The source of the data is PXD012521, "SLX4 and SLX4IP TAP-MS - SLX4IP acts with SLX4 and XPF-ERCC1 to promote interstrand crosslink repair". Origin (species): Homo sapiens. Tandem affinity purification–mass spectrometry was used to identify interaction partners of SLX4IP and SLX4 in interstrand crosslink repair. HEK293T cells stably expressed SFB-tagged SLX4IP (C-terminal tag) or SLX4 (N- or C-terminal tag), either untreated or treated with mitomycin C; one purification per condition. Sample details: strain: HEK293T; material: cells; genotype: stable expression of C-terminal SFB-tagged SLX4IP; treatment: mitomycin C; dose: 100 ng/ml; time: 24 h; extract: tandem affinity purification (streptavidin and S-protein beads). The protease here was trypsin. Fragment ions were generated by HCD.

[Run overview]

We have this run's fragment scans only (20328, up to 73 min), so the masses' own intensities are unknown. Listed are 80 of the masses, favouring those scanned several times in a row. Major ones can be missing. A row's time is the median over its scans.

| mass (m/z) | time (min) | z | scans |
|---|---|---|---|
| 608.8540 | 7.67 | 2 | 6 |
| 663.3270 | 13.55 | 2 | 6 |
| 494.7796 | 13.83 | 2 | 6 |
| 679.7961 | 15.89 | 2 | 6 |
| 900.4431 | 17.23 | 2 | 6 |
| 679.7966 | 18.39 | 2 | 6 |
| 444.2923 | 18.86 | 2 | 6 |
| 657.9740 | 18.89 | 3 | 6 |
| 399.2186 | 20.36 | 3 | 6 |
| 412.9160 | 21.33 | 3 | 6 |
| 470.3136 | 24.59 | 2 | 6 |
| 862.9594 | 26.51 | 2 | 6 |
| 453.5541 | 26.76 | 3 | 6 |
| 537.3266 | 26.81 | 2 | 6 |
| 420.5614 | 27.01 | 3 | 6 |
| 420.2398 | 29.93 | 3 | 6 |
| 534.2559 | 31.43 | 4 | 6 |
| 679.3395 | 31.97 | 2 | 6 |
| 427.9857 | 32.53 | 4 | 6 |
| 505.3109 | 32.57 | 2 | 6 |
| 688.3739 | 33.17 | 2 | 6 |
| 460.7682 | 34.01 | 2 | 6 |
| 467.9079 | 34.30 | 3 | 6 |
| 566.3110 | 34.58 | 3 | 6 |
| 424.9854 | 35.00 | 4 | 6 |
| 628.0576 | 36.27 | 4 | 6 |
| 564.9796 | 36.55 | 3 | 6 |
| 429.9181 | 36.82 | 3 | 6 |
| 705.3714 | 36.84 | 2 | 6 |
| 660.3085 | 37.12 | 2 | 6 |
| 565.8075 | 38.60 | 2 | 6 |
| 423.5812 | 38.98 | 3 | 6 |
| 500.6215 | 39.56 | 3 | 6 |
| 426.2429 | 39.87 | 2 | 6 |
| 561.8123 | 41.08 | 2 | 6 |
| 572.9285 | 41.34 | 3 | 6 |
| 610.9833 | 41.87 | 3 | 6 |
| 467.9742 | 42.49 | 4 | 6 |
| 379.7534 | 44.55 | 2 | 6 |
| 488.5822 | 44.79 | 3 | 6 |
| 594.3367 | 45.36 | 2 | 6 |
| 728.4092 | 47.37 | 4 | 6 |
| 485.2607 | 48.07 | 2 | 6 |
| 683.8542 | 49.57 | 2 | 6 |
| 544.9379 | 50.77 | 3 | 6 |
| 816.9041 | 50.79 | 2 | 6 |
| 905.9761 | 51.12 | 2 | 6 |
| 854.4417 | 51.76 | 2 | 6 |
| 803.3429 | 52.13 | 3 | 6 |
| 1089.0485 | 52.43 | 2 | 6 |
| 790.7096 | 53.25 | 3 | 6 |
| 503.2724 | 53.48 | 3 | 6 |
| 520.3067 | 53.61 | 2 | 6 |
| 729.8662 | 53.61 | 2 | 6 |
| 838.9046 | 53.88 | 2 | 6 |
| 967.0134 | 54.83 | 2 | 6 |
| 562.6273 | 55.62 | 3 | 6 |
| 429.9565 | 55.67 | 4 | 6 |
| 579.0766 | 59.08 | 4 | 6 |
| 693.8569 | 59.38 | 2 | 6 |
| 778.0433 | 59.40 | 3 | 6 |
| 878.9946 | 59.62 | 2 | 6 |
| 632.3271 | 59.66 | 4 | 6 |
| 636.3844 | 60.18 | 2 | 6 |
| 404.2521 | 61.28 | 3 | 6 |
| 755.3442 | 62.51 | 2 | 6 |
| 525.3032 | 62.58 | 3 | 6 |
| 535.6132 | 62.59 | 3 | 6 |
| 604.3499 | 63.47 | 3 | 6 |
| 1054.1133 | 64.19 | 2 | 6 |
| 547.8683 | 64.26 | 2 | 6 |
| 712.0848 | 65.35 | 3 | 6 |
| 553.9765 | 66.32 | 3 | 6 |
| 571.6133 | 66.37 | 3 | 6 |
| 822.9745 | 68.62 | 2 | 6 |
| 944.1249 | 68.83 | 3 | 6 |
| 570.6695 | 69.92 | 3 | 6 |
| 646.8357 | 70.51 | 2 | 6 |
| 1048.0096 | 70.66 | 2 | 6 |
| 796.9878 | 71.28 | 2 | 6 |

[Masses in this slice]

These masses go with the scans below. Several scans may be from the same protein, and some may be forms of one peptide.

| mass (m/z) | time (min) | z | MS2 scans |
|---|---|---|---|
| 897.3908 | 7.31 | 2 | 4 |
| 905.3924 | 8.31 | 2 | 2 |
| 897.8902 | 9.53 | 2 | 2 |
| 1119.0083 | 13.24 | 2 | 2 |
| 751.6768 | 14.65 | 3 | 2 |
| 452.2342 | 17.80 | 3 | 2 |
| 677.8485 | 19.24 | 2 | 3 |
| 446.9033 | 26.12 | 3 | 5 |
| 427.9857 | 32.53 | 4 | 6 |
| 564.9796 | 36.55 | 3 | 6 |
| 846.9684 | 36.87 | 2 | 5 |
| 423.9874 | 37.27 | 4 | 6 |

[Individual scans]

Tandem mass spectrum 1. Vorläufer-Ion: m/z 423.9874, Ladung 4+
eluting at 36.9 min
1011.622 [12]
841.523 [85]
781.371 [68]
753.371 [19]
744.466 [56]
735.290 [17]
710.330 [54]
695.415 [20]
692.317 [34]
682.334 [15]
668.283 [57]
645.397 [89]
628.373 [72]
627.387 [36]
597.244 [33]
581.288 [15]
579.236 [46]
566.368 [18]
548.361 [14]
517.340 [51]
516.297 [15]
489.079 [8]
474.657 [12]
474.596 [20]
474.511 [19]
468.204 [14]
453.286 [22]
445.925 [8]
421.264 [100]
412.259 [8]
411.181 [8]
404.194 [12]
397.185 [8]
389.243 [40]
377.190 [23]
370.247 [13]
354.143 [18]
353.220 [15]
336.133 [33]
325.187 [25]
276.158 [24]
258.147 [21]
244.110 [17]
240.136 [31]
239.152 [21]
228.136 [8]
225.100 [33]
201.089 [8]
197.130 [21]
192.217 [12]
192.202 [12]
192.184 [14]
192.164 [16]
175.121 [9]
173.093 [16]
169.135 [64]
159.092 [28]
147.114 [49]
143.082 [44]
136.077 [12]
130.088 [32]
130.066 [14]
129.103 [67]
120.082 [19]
Suggested sequence: AAESHWGLPVQKLEK (confident, 99%)
Fragment ions:
147.114 y1
276.158 y2
389.243 y3
517.340 y4
645.397 y5
744.466 y6
841.523 y7
421.264 y7(2+)
1011.622 y9
143.082 b2
129.103 y1-18
130.088 y1-17
258.147 y2-18
627.387 y5-18
628.373 y5-17
412.259 y7-18(2+)
169.135 internal PV-28
173.093 internal AE-28
197.130 internal PV
201.089 internal AE
225.100 internal SH
228.136 internal VQ
244.110 internal WG
325.187 internal PVQ
336.133 internal ESH-18
354.143 internal ESH
370.247 internal QKL
411.181 internal SHW
453.286 internal PVQK
468.204 internal SHWG
566.368 internal PVQKL
695.415 internal PVQKLE
159.092 imm W

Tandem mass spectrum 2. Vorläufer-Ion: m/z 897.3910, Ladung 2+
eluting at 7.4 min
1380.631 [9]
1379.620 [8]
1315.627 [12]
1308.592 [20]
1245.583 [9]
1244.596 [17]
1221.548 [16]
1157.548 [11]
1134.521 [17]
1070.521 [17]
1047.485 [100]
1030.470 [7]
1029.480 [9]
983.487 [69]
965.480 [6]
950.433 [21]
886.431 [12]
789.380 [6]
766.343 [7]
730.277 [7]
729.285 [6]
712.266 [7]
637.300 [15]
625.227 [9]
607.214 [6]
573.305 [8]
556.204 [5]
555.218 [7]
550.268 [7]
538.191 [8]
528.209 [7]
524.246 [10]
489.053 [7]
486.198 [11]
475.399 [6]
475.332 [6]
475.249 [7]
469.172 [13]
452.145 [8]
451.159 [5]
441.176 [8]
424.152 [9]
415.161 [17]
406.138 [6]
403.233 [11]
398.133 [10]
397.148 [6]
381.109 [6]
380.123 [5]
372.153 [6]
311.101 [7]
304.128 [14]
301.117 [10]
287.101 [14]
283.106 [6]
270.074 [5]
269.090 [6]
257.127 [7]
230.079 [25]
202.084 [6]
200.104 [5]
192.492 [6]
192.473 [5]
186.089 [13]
Suggested sequence: NDGQASSSPPSESM(ox)GQAK (confident, 99%)
Fragment ions:
403.233 y4
550.268 y5
637.300 y6
766.343 y7
950.433 y9
1047.485 y10
524.246 y10(2+)
1134.521 y11
1221.548 y12
1308.592 y13
1379.620 y14
230.079 b2
287.101 b3
415.161 b4
486.198 b5
573.305 y6-64
789.380 y8-64
886.431 y9-64
983.487 y10-64
1029.480 y10-18
1030.470 y10-17
1070.521 y11-64
1157.548 y12-64
1315.627 y14-64
269.090 b3-18
270.074 b3-17
397.148 b4-18
398.133 b4-17
469.172 b5-17
555.218 b6-18
556.204 b6-17
729.285 b8-18
730.277 b8-17
202.084 a2
186.089 internal GQ
200.104 internal QA
257.127 internal GQA
301.117 internal DGQ
372.153 internal DGQA
1380.631 y14 isotope

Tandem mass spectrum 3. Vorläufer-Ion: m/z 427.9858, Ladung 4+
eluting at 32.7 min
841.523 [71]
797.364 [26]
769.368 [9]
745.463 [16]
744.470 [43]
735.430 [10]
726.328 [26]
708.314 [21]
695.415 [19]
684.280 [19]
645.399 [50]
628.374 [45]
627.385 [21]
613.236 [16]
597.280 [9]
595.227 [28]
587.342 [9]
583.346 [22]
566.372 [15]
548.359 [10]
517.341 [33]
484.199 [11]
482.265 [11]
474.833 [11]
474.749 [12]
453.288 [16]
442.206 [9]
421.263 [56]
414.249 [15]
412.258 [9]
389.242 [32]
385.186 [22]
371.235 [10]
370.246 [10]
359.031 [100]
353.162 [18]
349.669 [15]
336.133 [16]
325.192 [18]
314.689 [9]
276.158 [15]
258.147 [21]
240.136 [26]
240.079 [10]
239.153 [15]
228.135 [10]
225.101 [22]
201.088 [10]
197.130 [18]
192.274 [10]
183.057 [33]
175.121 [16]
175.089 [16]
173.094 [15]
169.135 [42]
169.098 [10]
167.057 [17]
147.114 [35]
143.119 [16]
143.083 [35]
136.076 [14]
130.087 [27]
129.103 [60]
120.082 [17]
Relative to scan 1, this peptide measures about 15.99 Da heavier. Recurring here: scan 1's y1, y2, y3, y4, y5, y6, y7 and y7(2+).
Suggested sequence: AAESHW(ox)GLPVQKLEK (possible, 55%); alternatively AAESH(ox)WGLPVQKLEK (unlikely, 20%); alternatively another sequence or form (unlikely, 25%)
Fragment ions, taking the likeliest candidate:
147.114 y1
276.158 y2
389.242 y3
517.341 y4
645.399 y5
744.470 y6
841.523 y7
421.263 y7(2+)
143.083 b2
129.103 y1-18
130.087 y1-17
258.147 y2-18
371.235 y3-18
627.385 y5-18
628.374 y5-17
314.689 y5-17(2+)
412.258 y7-18(2+)
325.192 internal PVQ
370.246 internal QKL
453.288 internal PVQK
484.199 internal SHW(ox)G
566.372 internal PVQKL
695.415 internal PVQKLE

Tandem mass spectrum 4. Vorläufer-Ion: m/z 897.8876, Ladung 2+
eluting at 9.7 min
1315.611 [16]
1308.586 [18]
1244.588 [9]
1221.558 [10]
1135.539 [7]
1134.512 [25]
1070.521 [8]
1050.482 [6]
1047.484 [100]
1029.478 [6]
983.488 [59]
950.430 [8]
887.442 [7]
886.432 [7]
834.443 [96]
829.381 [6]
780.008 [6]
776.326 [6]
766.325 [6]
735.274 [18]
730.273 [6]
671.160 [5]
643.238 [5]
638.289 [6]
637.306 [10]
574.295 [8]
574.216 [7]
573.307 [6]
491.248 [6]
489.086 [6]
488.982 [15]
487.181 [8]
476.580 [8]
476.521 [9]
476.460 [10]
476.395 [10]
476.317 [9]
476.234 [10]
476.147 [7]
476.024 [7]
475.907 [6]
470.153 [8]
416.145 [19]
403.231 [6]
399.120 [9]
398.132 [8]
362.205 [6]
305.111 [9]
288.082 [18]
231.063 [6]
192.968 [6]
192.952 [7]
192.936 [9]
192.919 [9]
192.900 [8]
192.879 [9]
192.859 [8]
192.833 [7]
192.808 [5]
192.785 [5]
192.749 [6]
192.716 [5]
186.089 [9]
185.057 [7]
Relative to scan 2, this peptide measures about 0.99 Da heavier. Shared peaks include scan 2's y4, y6, y9, y10, y11, y12 and y13. Moved by the same mass: scan 2's b4 to 416.145, b5 to 487.181.
Suggested sequence: N(deam)DGQASSSPPSESM(ox)GQAK (probable, 95%)
Fragment ions:
403.231 y4
637.306 y6
950.430 y9
1047.484 y10
1134.512 y11
1221.558 y12
1308.586 y13
231.063 b2
288.082 b3
416.145 b4
487.181 b5
574.216 b6
886.432 y9-64
983.488 y10-64
1029.478 y10-18
1070.521 y11-64
1244.588 y13-64
398.132 b4-18
399.120 b4-17
470.153 b5-17
643.238 b7-18
730.273 b8-18
887.442 y9-64 isotope

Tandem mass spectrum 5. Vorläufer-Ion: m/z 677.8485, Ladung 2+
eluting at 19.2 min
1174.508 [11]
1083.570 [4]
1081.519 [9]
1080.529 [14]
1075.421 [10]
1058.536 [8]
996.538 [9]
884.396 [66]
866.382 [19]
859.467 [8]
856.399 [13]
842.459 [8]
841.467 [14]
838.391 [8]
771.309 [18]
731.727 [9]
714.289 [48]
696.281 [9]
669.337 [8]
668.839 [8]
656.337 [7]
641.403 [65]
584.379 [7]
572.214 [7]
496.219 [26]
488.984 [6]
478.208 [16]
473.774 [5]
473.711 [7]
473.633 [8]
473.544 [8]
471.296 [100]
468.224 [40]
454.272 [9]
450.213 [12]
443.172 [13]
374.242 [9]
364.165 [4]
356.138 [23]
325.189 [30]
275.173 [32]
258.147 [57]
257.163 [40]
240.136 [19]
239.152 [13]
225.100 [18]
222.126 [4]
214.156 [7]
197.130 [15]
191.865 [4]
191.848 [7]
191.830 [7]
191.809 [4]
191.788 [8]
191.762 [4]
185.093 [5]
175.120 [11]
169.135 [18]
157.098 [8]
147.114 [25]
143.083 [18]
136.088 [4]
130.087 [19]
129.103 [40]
Suggested sequence: AAESHW(diox)GLPVQK (probable, 90%)
Fragment ions:
147.114 y1
275.173 y2
374.242 y3
471.296 y4
584.379 y5
641.403 y6
859.467 y7
996.538 y8
1083.570 y9
143.083 b2
496.219 b5
714.289 b6
771.309 b7
884.396 b8
1080.529 b10
129.103 y1-18
130.087 y1-17
257.163 y2-18
258.147 y2-17
454.272 y4-17
842.459 y7-17
478.208 b5-18
696.281 b6-18
866.382 b8-18
468.224 a5
856.399 a8
668.839 precursor-18(2+)
669.337 precursor-17(2+)
169.135 internal PV-28
197.130 internal PV
225.100 internal SH
325.189 internal PVQ
356.138 internal HW(diox)
443.172 internal SHW(diox)
572.214 internal ESHW(diox)

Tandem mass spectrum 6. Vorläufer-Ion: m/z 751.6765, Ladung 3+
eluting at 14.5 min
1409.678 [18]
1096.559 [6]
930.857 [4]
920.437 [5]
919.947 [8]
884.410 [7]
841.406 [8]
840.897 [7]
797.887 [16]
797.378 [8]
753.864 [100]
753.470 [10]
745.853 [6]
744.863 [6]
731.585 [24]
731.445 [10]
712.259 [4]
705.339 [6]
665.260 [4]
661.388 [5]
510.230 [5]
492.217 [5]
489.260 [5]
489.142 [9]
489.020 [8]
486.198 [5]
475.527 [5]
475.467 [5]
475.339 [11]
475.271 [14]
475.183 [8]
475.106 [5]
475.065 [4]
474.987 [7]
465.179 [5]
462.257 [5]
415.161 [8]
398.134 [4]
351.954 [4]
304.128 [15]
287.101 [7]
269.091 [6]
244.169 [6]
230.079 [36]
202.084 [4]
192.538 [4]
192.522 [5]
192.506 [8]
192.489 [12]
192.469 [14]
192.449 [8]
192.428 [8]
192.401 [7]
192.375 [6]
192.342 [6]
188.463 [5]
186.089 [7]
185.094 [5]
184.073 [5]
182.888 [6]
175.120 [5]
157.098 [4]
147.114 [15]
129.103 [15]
Compared with scan 2, this peptide measures about 459.24 Da heavier. Recurring here: that scan's b2, b3, b4 and b5. Moved by the same mass, divided by the ion's charge: scan 2's y9 to 1409.678 (y13 here), y10(2+) to 753.864 (y14(2+) here).
Suggested sequence: NDGQASSSPPSESM(diox)GQAKDSIK (likely, 80%); alternatively another sequence or form (unlikely, 20%)
Fragment ions:
147.114 y1
462.257 y4
661.388 y6
1409.678 y13
705.339 y13(2+)
753.864 y14(2+)
797.378 y15(2+)
840.897 y16(2+)
884.410 y17(2+)
230.079 b2
287.101 b3
415.161 b4
486.198 b5
129.103 y1-18
744.863 y14-18(2+)
269.091 b3-18
398.134 b4-17
202.084 a2
157.098 internal SP-28
185.094 internal SP
186.089 internal GQ
841.406 y16(2+) isotope

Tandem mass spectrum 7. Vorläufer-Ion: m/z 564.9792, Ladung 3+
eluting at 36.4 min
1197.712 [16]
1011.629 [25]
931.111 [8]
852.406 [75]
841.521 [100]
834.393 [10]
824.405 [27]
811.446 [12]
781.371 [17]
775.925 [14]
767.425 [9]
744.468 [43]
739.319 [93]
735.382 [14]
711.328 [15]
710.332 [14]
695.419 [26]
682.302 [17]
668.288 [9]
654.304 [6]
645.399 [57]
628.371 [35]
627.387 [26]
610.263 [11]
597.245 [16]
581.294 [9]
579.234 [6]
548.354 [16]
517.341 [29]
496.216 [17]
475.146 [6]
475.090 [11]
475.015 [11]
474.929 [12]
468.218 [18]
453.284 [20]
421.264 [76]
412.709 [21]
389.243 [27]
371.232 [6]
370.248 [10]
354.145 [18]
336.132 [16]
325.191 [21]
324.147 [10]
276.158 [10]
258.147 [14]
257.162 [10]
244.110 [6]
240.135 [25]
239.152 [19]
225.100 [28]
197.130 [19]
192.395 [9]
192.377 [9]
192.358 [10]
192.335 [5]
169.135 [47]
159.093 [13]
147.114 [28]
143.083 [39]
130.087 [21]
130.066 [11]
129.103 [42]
Same neutral mass as scan 1, in a different charge state and at about the same time. Shared peaks include that scan's y2, y3, y4, y5, y6, y7, y7(2+) and y9.
Suggested sequence: AAESHWGLPVQKLEK (confident, 99%)
Fragment ions:
147.114 y1
276.158 y2
389.243 y3
517.341 y4
645.399 y5
744.468 y6
841.521 y7
421.264 y7(2+)
1011.629 y9
1197.712 y10
775.925 y13(2+)
811.446 y14(2+)
143.083 b2
496.216 b5
682.302 b6
739.319 b7
852.406 b8
129.103 y1-18
130.087 y1-17
258.147 y2-18
371.232 y3-18
627.387 y5-18
628.371 y5-17
834.393 b8-18
654.304 a6
711.328 a7
169.135 internal PV-28
197.130 internal PV
225.100 internal SH
244.110 internal WG
257.162 internal QK
324.147 internal HW
325.191 internal PVQ
336.132 internal ESH-18
354.145 internal ESH
370.248 internal QKL
453.284 internal PVQK
159.093 imm W

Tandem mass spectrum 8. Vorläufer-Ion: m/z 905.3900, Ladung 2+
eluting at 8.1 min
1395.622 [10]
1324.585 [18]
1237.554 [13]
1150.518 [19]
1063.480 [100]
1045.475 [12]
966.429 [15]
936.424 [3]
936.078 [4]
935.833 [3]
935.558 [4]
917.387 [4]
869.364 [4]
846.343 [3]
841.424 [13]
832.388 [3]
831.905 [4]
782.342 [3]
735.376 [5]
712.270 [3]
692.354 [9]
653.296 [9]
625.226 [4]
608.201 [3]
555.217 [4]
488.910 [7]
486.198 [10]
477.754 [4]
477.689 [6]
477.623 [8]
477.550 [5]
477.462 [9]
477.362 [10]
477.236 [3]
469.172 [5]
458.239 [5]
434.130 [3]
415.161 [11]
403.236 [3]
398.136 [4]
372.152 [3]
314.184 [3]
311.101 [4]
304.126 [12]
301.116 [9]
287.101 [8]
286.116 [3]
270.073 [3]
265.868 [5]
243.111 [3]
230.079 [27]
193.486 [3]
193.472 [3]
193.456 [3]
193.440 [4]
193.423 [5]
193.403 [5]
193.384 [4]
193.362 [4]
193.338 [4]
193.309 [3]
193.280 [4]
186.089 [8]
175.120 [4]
Relative to scan 2, the neutral mass is about 16.00 Da heavier. Recurring here: that scan's b2, b3, b4, b5 and y4. Moved by the same mass: scan 2's y6 to 653.296, y7 to 782.342, y9 to 966.429, y10 to 1063.480, y11 to 1150.518.
Suggested sequence: NDGQASSSPPSESM(diox)GQAK (probable, 90%)
Fragment ions:
403.236 y4
653.296 y6
782.342 y7
869.364 y8
966.429 y9
1063.480 y10
1150.518 y11
1237.554 y12
1324.585 y13
1395.622 y14
230.079 b2
287.101 b3
415.161 b4
486.198 b5
1045.475 y10-18
270.073 b3-17
398.136 b4-17
469.172 b5-17
555.217 b6-18
186.089 internal GQ
301.116 internal DGQ
372.152 internal DGQA

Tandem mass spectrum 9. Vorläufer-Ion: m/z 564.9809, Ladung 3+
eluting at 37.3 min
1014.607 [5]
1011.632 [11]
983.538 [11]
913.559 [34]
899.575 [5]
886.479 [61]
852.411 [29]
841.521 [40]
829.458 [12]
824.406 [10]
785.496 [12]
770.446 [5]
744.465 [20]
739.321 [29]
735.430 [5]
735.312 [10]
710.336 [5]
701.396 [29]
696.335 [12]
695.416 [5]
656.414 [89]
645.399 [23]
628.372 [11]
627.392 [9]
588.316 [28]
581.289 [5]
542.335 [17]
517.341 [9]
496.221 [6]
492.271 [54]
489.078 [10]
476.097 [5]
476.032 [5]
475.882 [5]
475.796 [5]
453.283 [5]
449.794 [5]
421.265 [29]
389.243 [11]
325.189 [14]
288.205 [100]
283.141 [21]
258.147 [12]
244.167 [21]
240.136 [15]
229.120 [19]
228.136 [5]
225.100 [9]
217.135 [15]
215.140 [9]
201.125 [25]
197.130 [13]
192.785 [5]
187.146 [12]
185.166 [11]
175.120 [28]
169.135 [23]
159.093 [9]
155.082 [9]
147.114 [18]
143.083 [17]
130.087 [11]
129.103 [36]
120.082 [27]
Same neutral mass as scan 1, in a different charge state and at about the same time. The peaks in common include scan 1's y1, y3, y4, y5, y6, y7, y7(2+) and y9.
Suggested sequence: AAESHWGLPVQKLEK (confident, 99%)
Fragment ions:
147.114 y1
389.243 y3
517.341 y4
645.399 y5
744.465 y6
841.521 y7
421.265 y7(2+)
1011.632 y9
143.083 b2
496.221 b5
739.321 b7
852.411 b8
129.103 y1-18
130.087 y1-17
258.147 y2-18
627.392 y5-18
628.372 y5-17
325.189 internal PVQ
453.283 internal PVQK
695.416 internal PVQKLE
159.093 imm W
Another precursor seems to contribute: FPGQLNADLR (2+, m/z 565.81): y1 175.120, y2 288.205, y5 588.316, y6 701.396, y7 829.458, y8 886.479, y9 983.538

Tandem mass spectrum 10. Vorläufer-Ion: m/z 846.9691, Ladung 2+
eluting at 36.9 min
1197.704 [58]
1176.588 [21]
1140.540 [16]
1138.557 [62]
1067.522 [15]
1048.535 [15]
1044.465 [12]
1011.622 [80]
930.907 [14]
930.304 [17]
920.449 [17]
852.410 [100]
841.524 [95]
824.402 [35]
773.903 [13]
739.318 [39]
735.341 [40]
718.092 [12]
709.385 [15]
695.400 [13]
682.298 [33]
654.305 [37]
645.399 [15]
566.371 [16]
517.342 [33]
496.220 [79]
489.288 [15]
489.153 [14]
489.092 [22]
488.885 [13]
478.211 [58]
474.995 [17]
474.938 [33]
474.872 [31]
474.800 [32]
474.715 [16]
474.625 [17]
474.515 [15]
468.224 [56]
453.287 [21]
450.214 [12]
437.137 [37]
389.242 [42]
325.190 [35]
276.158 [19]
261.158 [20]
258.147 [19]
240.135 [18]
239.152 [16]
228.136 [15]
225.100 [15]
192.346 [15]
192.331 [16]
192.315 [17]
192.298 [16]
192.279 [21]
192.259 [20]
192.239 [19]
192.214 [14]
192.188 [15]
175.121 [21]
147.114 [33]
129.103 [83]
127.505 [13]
Same neutral mass as scan 9, in a different charge state and at about the same time. Recurring here: that scan's b7, b8, y1, y3, y4, y5, y7 and y9.
Suggested sequence: AAESHWGLPVQKLEK (confident, 99%)
Fragment ions:
147.114 y1
276.158 y2
389.242 y3
517.342 y4
645.399 y5
841.524 y7
1011.622 y9
1197.704 y10
496.220 b5
682.298 b6
739.318 b7
852.410 b8
1048.535 b10
1176.588 b11
709.385 b13(2+)
773.903 b14(2+)
129.103 y1-18
258.147 y2-18
478.211 b5-18
468.224 a5
654.305 a6
225.100 internal SH
228.136 internal VQ
325.190 internal PVQ
453.287 internal PVQK
566.371 internal PVQKL

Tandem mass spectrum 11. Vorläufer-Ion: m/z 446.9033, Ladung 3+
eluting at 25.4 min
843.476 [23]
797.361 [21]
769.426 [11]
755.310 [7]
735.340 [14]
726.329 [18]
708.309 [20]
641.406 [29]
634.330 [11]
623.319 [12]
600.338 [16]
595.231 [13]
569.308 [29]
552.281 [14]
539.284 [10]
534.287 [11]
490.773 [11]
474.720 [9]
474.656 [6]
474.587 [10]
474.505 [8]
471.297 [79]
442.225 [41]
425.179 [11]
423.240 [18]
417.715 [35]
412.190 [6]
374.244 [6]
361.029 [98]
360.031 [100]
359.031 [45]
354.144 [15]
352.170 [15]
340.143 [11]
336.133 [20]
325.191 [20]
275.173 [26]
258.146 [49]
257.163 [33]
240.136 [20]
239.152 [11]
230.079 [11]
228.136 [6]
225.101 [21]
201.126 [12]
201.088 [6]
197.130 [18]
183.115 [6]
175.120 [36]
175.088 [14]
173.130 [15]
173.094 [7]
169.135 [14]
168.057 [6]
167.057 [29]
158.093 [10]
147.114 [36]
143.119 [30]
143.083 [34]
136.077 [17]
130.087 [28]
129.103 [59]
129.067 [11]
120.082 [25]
Relative to scan 5, the neutral mass is about 15.99 Da lighter. Shared peaks include that scan's b2, y1, y2, y3, y4 and y6. Shifted by that mass: scan 5's b7 to 755.310, y7 to 843.476.
Suggested sequence: AAESHW(ox)GLPVQK (likely, 75%); alternatively another sequence or form (unlikely, 25%)
Fragment ions:
147.114 y1
275.173 y2
374.244 y3
471.297 y4
641.406 y6
843.476 y7
490.773 y8(2+)
534.287 y9(2+)
634.330 y11(2+)
143.083 b2
755.310 b7
129.103 y1-18
130.087 y1-17
257.163 y2-18
258.146 y2-17
325.191 internal PVQ
336.133 internal ESH-18
354.144 internal ESH
425.179 internal AESH

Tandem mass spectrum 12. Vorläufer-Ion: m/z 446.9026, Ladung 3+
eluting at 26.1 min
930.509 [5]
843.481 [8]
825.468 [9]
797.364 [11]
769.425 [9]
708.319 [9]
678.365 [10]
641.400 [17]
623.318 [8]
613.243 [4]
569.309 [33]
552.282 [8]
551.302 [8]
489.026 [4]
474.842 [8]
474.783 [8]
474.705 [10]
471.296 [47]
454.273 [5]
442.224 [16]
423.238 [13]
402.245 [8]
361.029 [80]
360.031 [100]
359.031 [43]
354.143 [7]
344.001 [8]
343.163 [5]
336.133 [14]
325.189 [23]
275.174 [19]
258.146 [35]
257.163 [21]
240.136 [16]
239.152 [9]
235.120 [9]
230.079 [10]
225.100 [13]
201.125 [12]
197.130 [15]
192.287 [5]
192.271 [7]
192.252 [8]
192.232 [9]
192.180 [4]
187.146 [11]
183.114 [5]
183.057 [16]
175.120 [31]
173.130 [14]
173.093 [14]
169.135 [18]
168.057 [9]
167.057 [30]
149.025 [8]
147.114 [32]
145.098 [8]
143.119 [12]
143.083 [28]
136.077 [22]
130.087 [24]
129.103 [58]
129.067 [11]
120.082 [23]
Compared with scan 5, this peptide measures about 16.00 Da lighter. The peaks in common include scan 5's b2, y1, y2, y4 and y6. Moved by the same mass: that scan's y7 to 843.481.
Suggested sequence: AAESHW(ox)GLPVQK (likely, 75%); alternatively another sequence or form (unlikely, 25%)
Fragment ions:
147.114 y1
275.174 y2
471.296 y4
641.400 y6
843.481 y7
143.083 b2
129.103 y1-18
130.087 y1-17
257.163 y2-18
258.146 y2-17
454.273 y4-17

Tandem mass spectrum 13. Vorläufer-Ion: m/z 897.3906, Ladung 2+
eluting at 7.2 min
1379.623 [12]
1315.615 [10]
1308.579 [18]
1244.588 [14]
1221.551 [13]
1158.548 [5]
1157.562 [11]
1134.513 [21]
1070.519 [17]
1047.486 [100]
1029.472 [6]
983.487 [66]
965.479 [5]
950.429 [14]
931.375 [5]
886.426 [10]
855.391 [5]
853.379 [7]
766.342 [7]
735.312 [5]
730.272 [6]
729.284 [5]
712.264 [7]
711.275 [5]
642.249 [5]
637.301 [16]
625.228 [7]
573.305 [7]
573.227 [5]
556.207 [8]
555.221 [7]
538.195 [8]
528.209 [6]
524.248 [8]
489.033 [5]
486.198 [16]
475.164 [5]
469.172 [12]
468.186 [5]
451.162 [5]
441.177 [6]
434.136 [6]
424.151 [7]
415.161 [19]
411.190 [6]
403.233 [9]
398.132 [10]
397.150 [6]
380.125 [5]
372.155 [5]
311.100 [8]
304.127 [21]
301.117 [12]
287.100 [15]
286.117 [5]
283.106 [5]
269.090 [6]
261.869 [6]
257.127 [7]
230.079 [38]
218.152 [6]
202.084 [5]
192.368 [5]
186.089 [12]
The same precursor as scan 2 and at about the same time. Recurring here: that scan's y7, y9, y10, y10(2+), y11, y12, y13 and y14.
Suggested sequence: NDGQASSSPPSESM(ox)GQAK (confident, 99%)
Fragment ions:
218.152 y2
403.233 y4
637.301 y6
766.342 y7
853.379 y8
950.429 y9
1047.486 y10
524.248 y10(2+)
1134.513 y11
1221.551 y12
1308.579 y13
1379.623 y14
230.079 b2
287.100 b3
415.161 b4
486.198 b5
573.227 b6
573.305 y6-64
983.487 y10-64
1029.472 y10-18
1070.519 y11-64
1244.588 y13-64
1315.615 y14-64
269.090 b3-18
397.150 b4-18
398.132 b4-17
468.186 b5-18
469.172 b5-17
555.221 b6-18
556.207 b6-17
642.249 b7-18
729.284 b8-18
730.272 b8-17
202.084 a2
186.089 internal GQ
257.127 internal GQA
301.117 internal DGQ
372.155 internal DGQA
411.190 internal PPSE

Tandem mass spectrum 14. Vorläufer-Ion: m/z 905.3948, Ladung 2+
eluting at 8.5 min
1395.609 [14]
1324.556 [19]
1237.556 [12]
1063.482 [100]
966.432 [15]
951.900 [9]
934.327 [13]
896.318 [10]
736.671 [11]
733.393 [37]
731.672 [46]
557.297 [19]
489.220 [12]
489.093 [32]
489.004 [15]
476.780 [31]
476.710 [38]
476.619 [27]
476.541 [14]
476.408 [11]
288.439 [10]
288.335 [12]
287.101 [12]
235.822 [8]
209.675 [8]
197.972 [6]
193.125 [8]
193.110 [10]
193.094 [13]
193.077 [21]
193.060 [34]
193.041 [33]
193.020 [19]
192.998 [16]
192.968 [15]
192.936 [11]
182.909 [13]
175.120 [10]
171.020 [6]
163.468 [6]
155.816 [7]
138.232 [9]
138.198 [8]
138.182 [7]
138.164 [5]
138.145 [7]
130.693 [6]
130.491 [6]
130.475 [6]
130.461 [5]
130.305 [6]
Suggested sequence: NDGQASSSPP(ox)SESM(ox)GQAK (unlikely, 30%); alternatively another sequence or form (likely, 70%)
Fragment ions:
966.432 y9
1063.482 y10
1237.556 y12
1324.556 y13
1395.609 y14
287.101 b3

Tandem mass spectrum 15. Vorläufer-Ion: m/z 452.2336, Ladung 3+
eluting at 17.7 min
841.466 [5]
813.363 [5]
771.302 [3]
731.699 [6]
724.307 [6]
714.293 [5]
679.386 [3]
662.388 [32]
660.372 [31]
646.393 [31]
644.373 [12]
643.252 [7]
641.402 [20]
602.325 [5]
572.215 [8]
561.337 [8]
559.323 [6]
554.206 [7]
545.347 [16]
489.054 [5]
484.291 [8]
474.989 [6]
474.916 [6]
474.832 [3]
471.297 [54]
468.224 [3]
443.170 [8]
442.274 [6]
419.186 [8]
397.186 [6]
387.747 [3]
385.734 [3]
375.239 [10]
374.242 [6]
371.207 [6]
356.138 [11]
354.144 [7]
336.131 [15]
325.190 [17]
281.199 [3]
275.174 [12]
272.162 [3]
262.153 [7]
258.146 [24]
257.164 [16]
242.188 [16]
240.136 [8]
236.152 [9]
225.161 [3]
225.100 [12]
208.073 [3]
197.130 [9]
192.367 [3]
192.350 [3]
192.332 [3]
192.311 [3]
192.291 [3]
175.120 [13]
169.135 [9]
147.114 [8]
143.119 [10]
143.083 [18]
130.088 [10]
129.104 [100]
The same neutral mass as scan 5, in a different charge state, but 2 min earlier. Shared peaks include that scan's b2, b6, y1, y2, y3, y4 and y6.
Suggested sequence: AAESHW(diox)GLPVQK (probable, 85%); alternatively another sequence or form (unlikely, 15%)
Fragment ions:
147.114 y1
275.174 y2
374.242 y3
471.297 y4
236.152 y4(2+)
641.402 y6
143.083 b2
714.293 b6
129.104 y1-18
130.088 y1-17
257.164 y2-18
258.146 y2-17
325.190 internal PVQ
336.131 internal ESH-18
354.144 internal ESH
443.170 internal SHW(diox)
572.215 internal ESHW(diox)

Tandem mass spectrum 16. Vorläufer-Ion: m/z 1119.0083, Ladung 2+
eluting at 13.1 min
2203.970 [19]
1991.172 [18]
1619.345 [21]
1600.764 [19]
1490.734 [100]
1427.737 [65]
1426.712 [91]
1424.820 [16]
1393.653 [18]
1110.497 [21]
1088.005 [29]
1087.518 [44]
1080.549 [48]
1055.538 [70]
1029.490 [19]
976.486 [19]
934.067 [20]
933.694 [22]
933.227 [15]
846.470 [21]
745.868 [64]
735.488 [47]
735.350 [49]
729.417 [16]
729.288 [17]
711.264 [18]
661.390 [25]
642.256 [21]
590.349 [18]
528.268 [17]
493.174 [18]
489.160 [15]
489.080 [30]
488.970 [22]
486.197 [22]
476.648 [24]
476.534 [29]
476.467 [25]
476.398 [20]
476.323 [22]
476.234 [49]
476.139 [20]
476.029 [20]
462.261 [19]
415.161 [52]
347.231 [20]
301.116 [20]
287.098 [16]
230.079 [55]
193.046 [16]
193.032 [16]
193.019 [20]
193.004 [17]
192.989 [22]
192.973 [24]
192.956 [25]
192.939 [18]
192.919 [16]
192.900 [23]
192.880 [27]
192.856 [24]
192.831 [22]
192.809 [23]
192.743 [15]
Against scan 2, this peptide measures about 443.23 Da heavier. The peaks in common include that scan's b2, b3, b4 and b5. Shifted by that mass, divided by the ion's charge: that scan's y4 to 846.470 (y8 here), y6 to 1080.549 (y10 here), y9 to 1393.653 (y13 here), y10 to 1490.734 (y14 here), y10(2+) to 745.868 (y14(2+) here).
Suggested sequence: NDGQASSSPPSESM(ox)GQAKDSIK (confident, 99%)
Fragment ions:
347.231 y3
462.261 y4
590.349 y5
661.390 y6
846.470 y8
1080.549 y10
1393.653 y13
1490.734 y14
745.868 y14(2+)
230.079 b2
287.098 b3
415.161 b4
486.197 b5
976.486 y9-17
642.256 b7-18
729.288 b8-18
1110.497 precursor-17(2+)
301.116 internal DGQ

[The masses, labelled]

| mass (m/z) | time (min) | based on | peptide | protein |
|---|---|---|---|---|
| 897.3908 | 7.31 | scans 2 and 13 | NDGQASSSPPSESM(ox)GQAK | SLX4IP |
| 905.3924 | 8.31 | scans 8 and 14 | NDGQASSSPPSESM(diox)GQAK | SLX4IP |
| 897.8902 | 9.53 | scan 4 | N(deam)DGQASSSPPSESM(ox)GQAK | SLX4IP |
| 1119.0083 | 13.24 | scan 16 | NDGQASSSPPSESM(ox)GQAKDSIK | SLX4IP |
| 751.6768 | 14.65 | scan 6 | NDGQASSSPPSESM(diox)GQAKDSIK (uncertain) | SLX4IP, if the peptide is right |
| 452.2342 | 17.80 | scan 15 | AAESHW(diox)GLPVQK | SLX4IP |
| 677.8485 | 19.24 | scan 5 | AAESHW(diox)GLPVQK | SLX4IP |
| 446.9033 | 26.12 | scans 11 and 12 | AAESHW(ox)GLPVQK (uncertain) | SLX4IP, if the peptide is right |
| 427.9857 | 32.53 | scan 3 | AAESHW(ox)GLPVQKLEK (uncertain) | SLX4IP, if the peptide is right |
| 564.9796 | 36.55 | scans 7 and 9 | AAESHWGLPVQKLEK | SLX4IP |
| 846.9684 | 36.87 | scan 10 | AAESHWGLPVQKLEK | SLX4IP |
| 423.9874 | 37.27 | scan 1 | AAESHWGLPVQKLEK | SLX4IP |

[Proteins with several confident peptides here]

- Scans 1, 2, 4, 5, 7, 8, 9, 10, 13, 15 and 16: 4 peptides of Protein SLX4IP (SLX4IP, Q5VYV7). These scans cover residues 206-242 of its 408 residues. Scans 3, 6, 11, 12 and 14 may belong here too.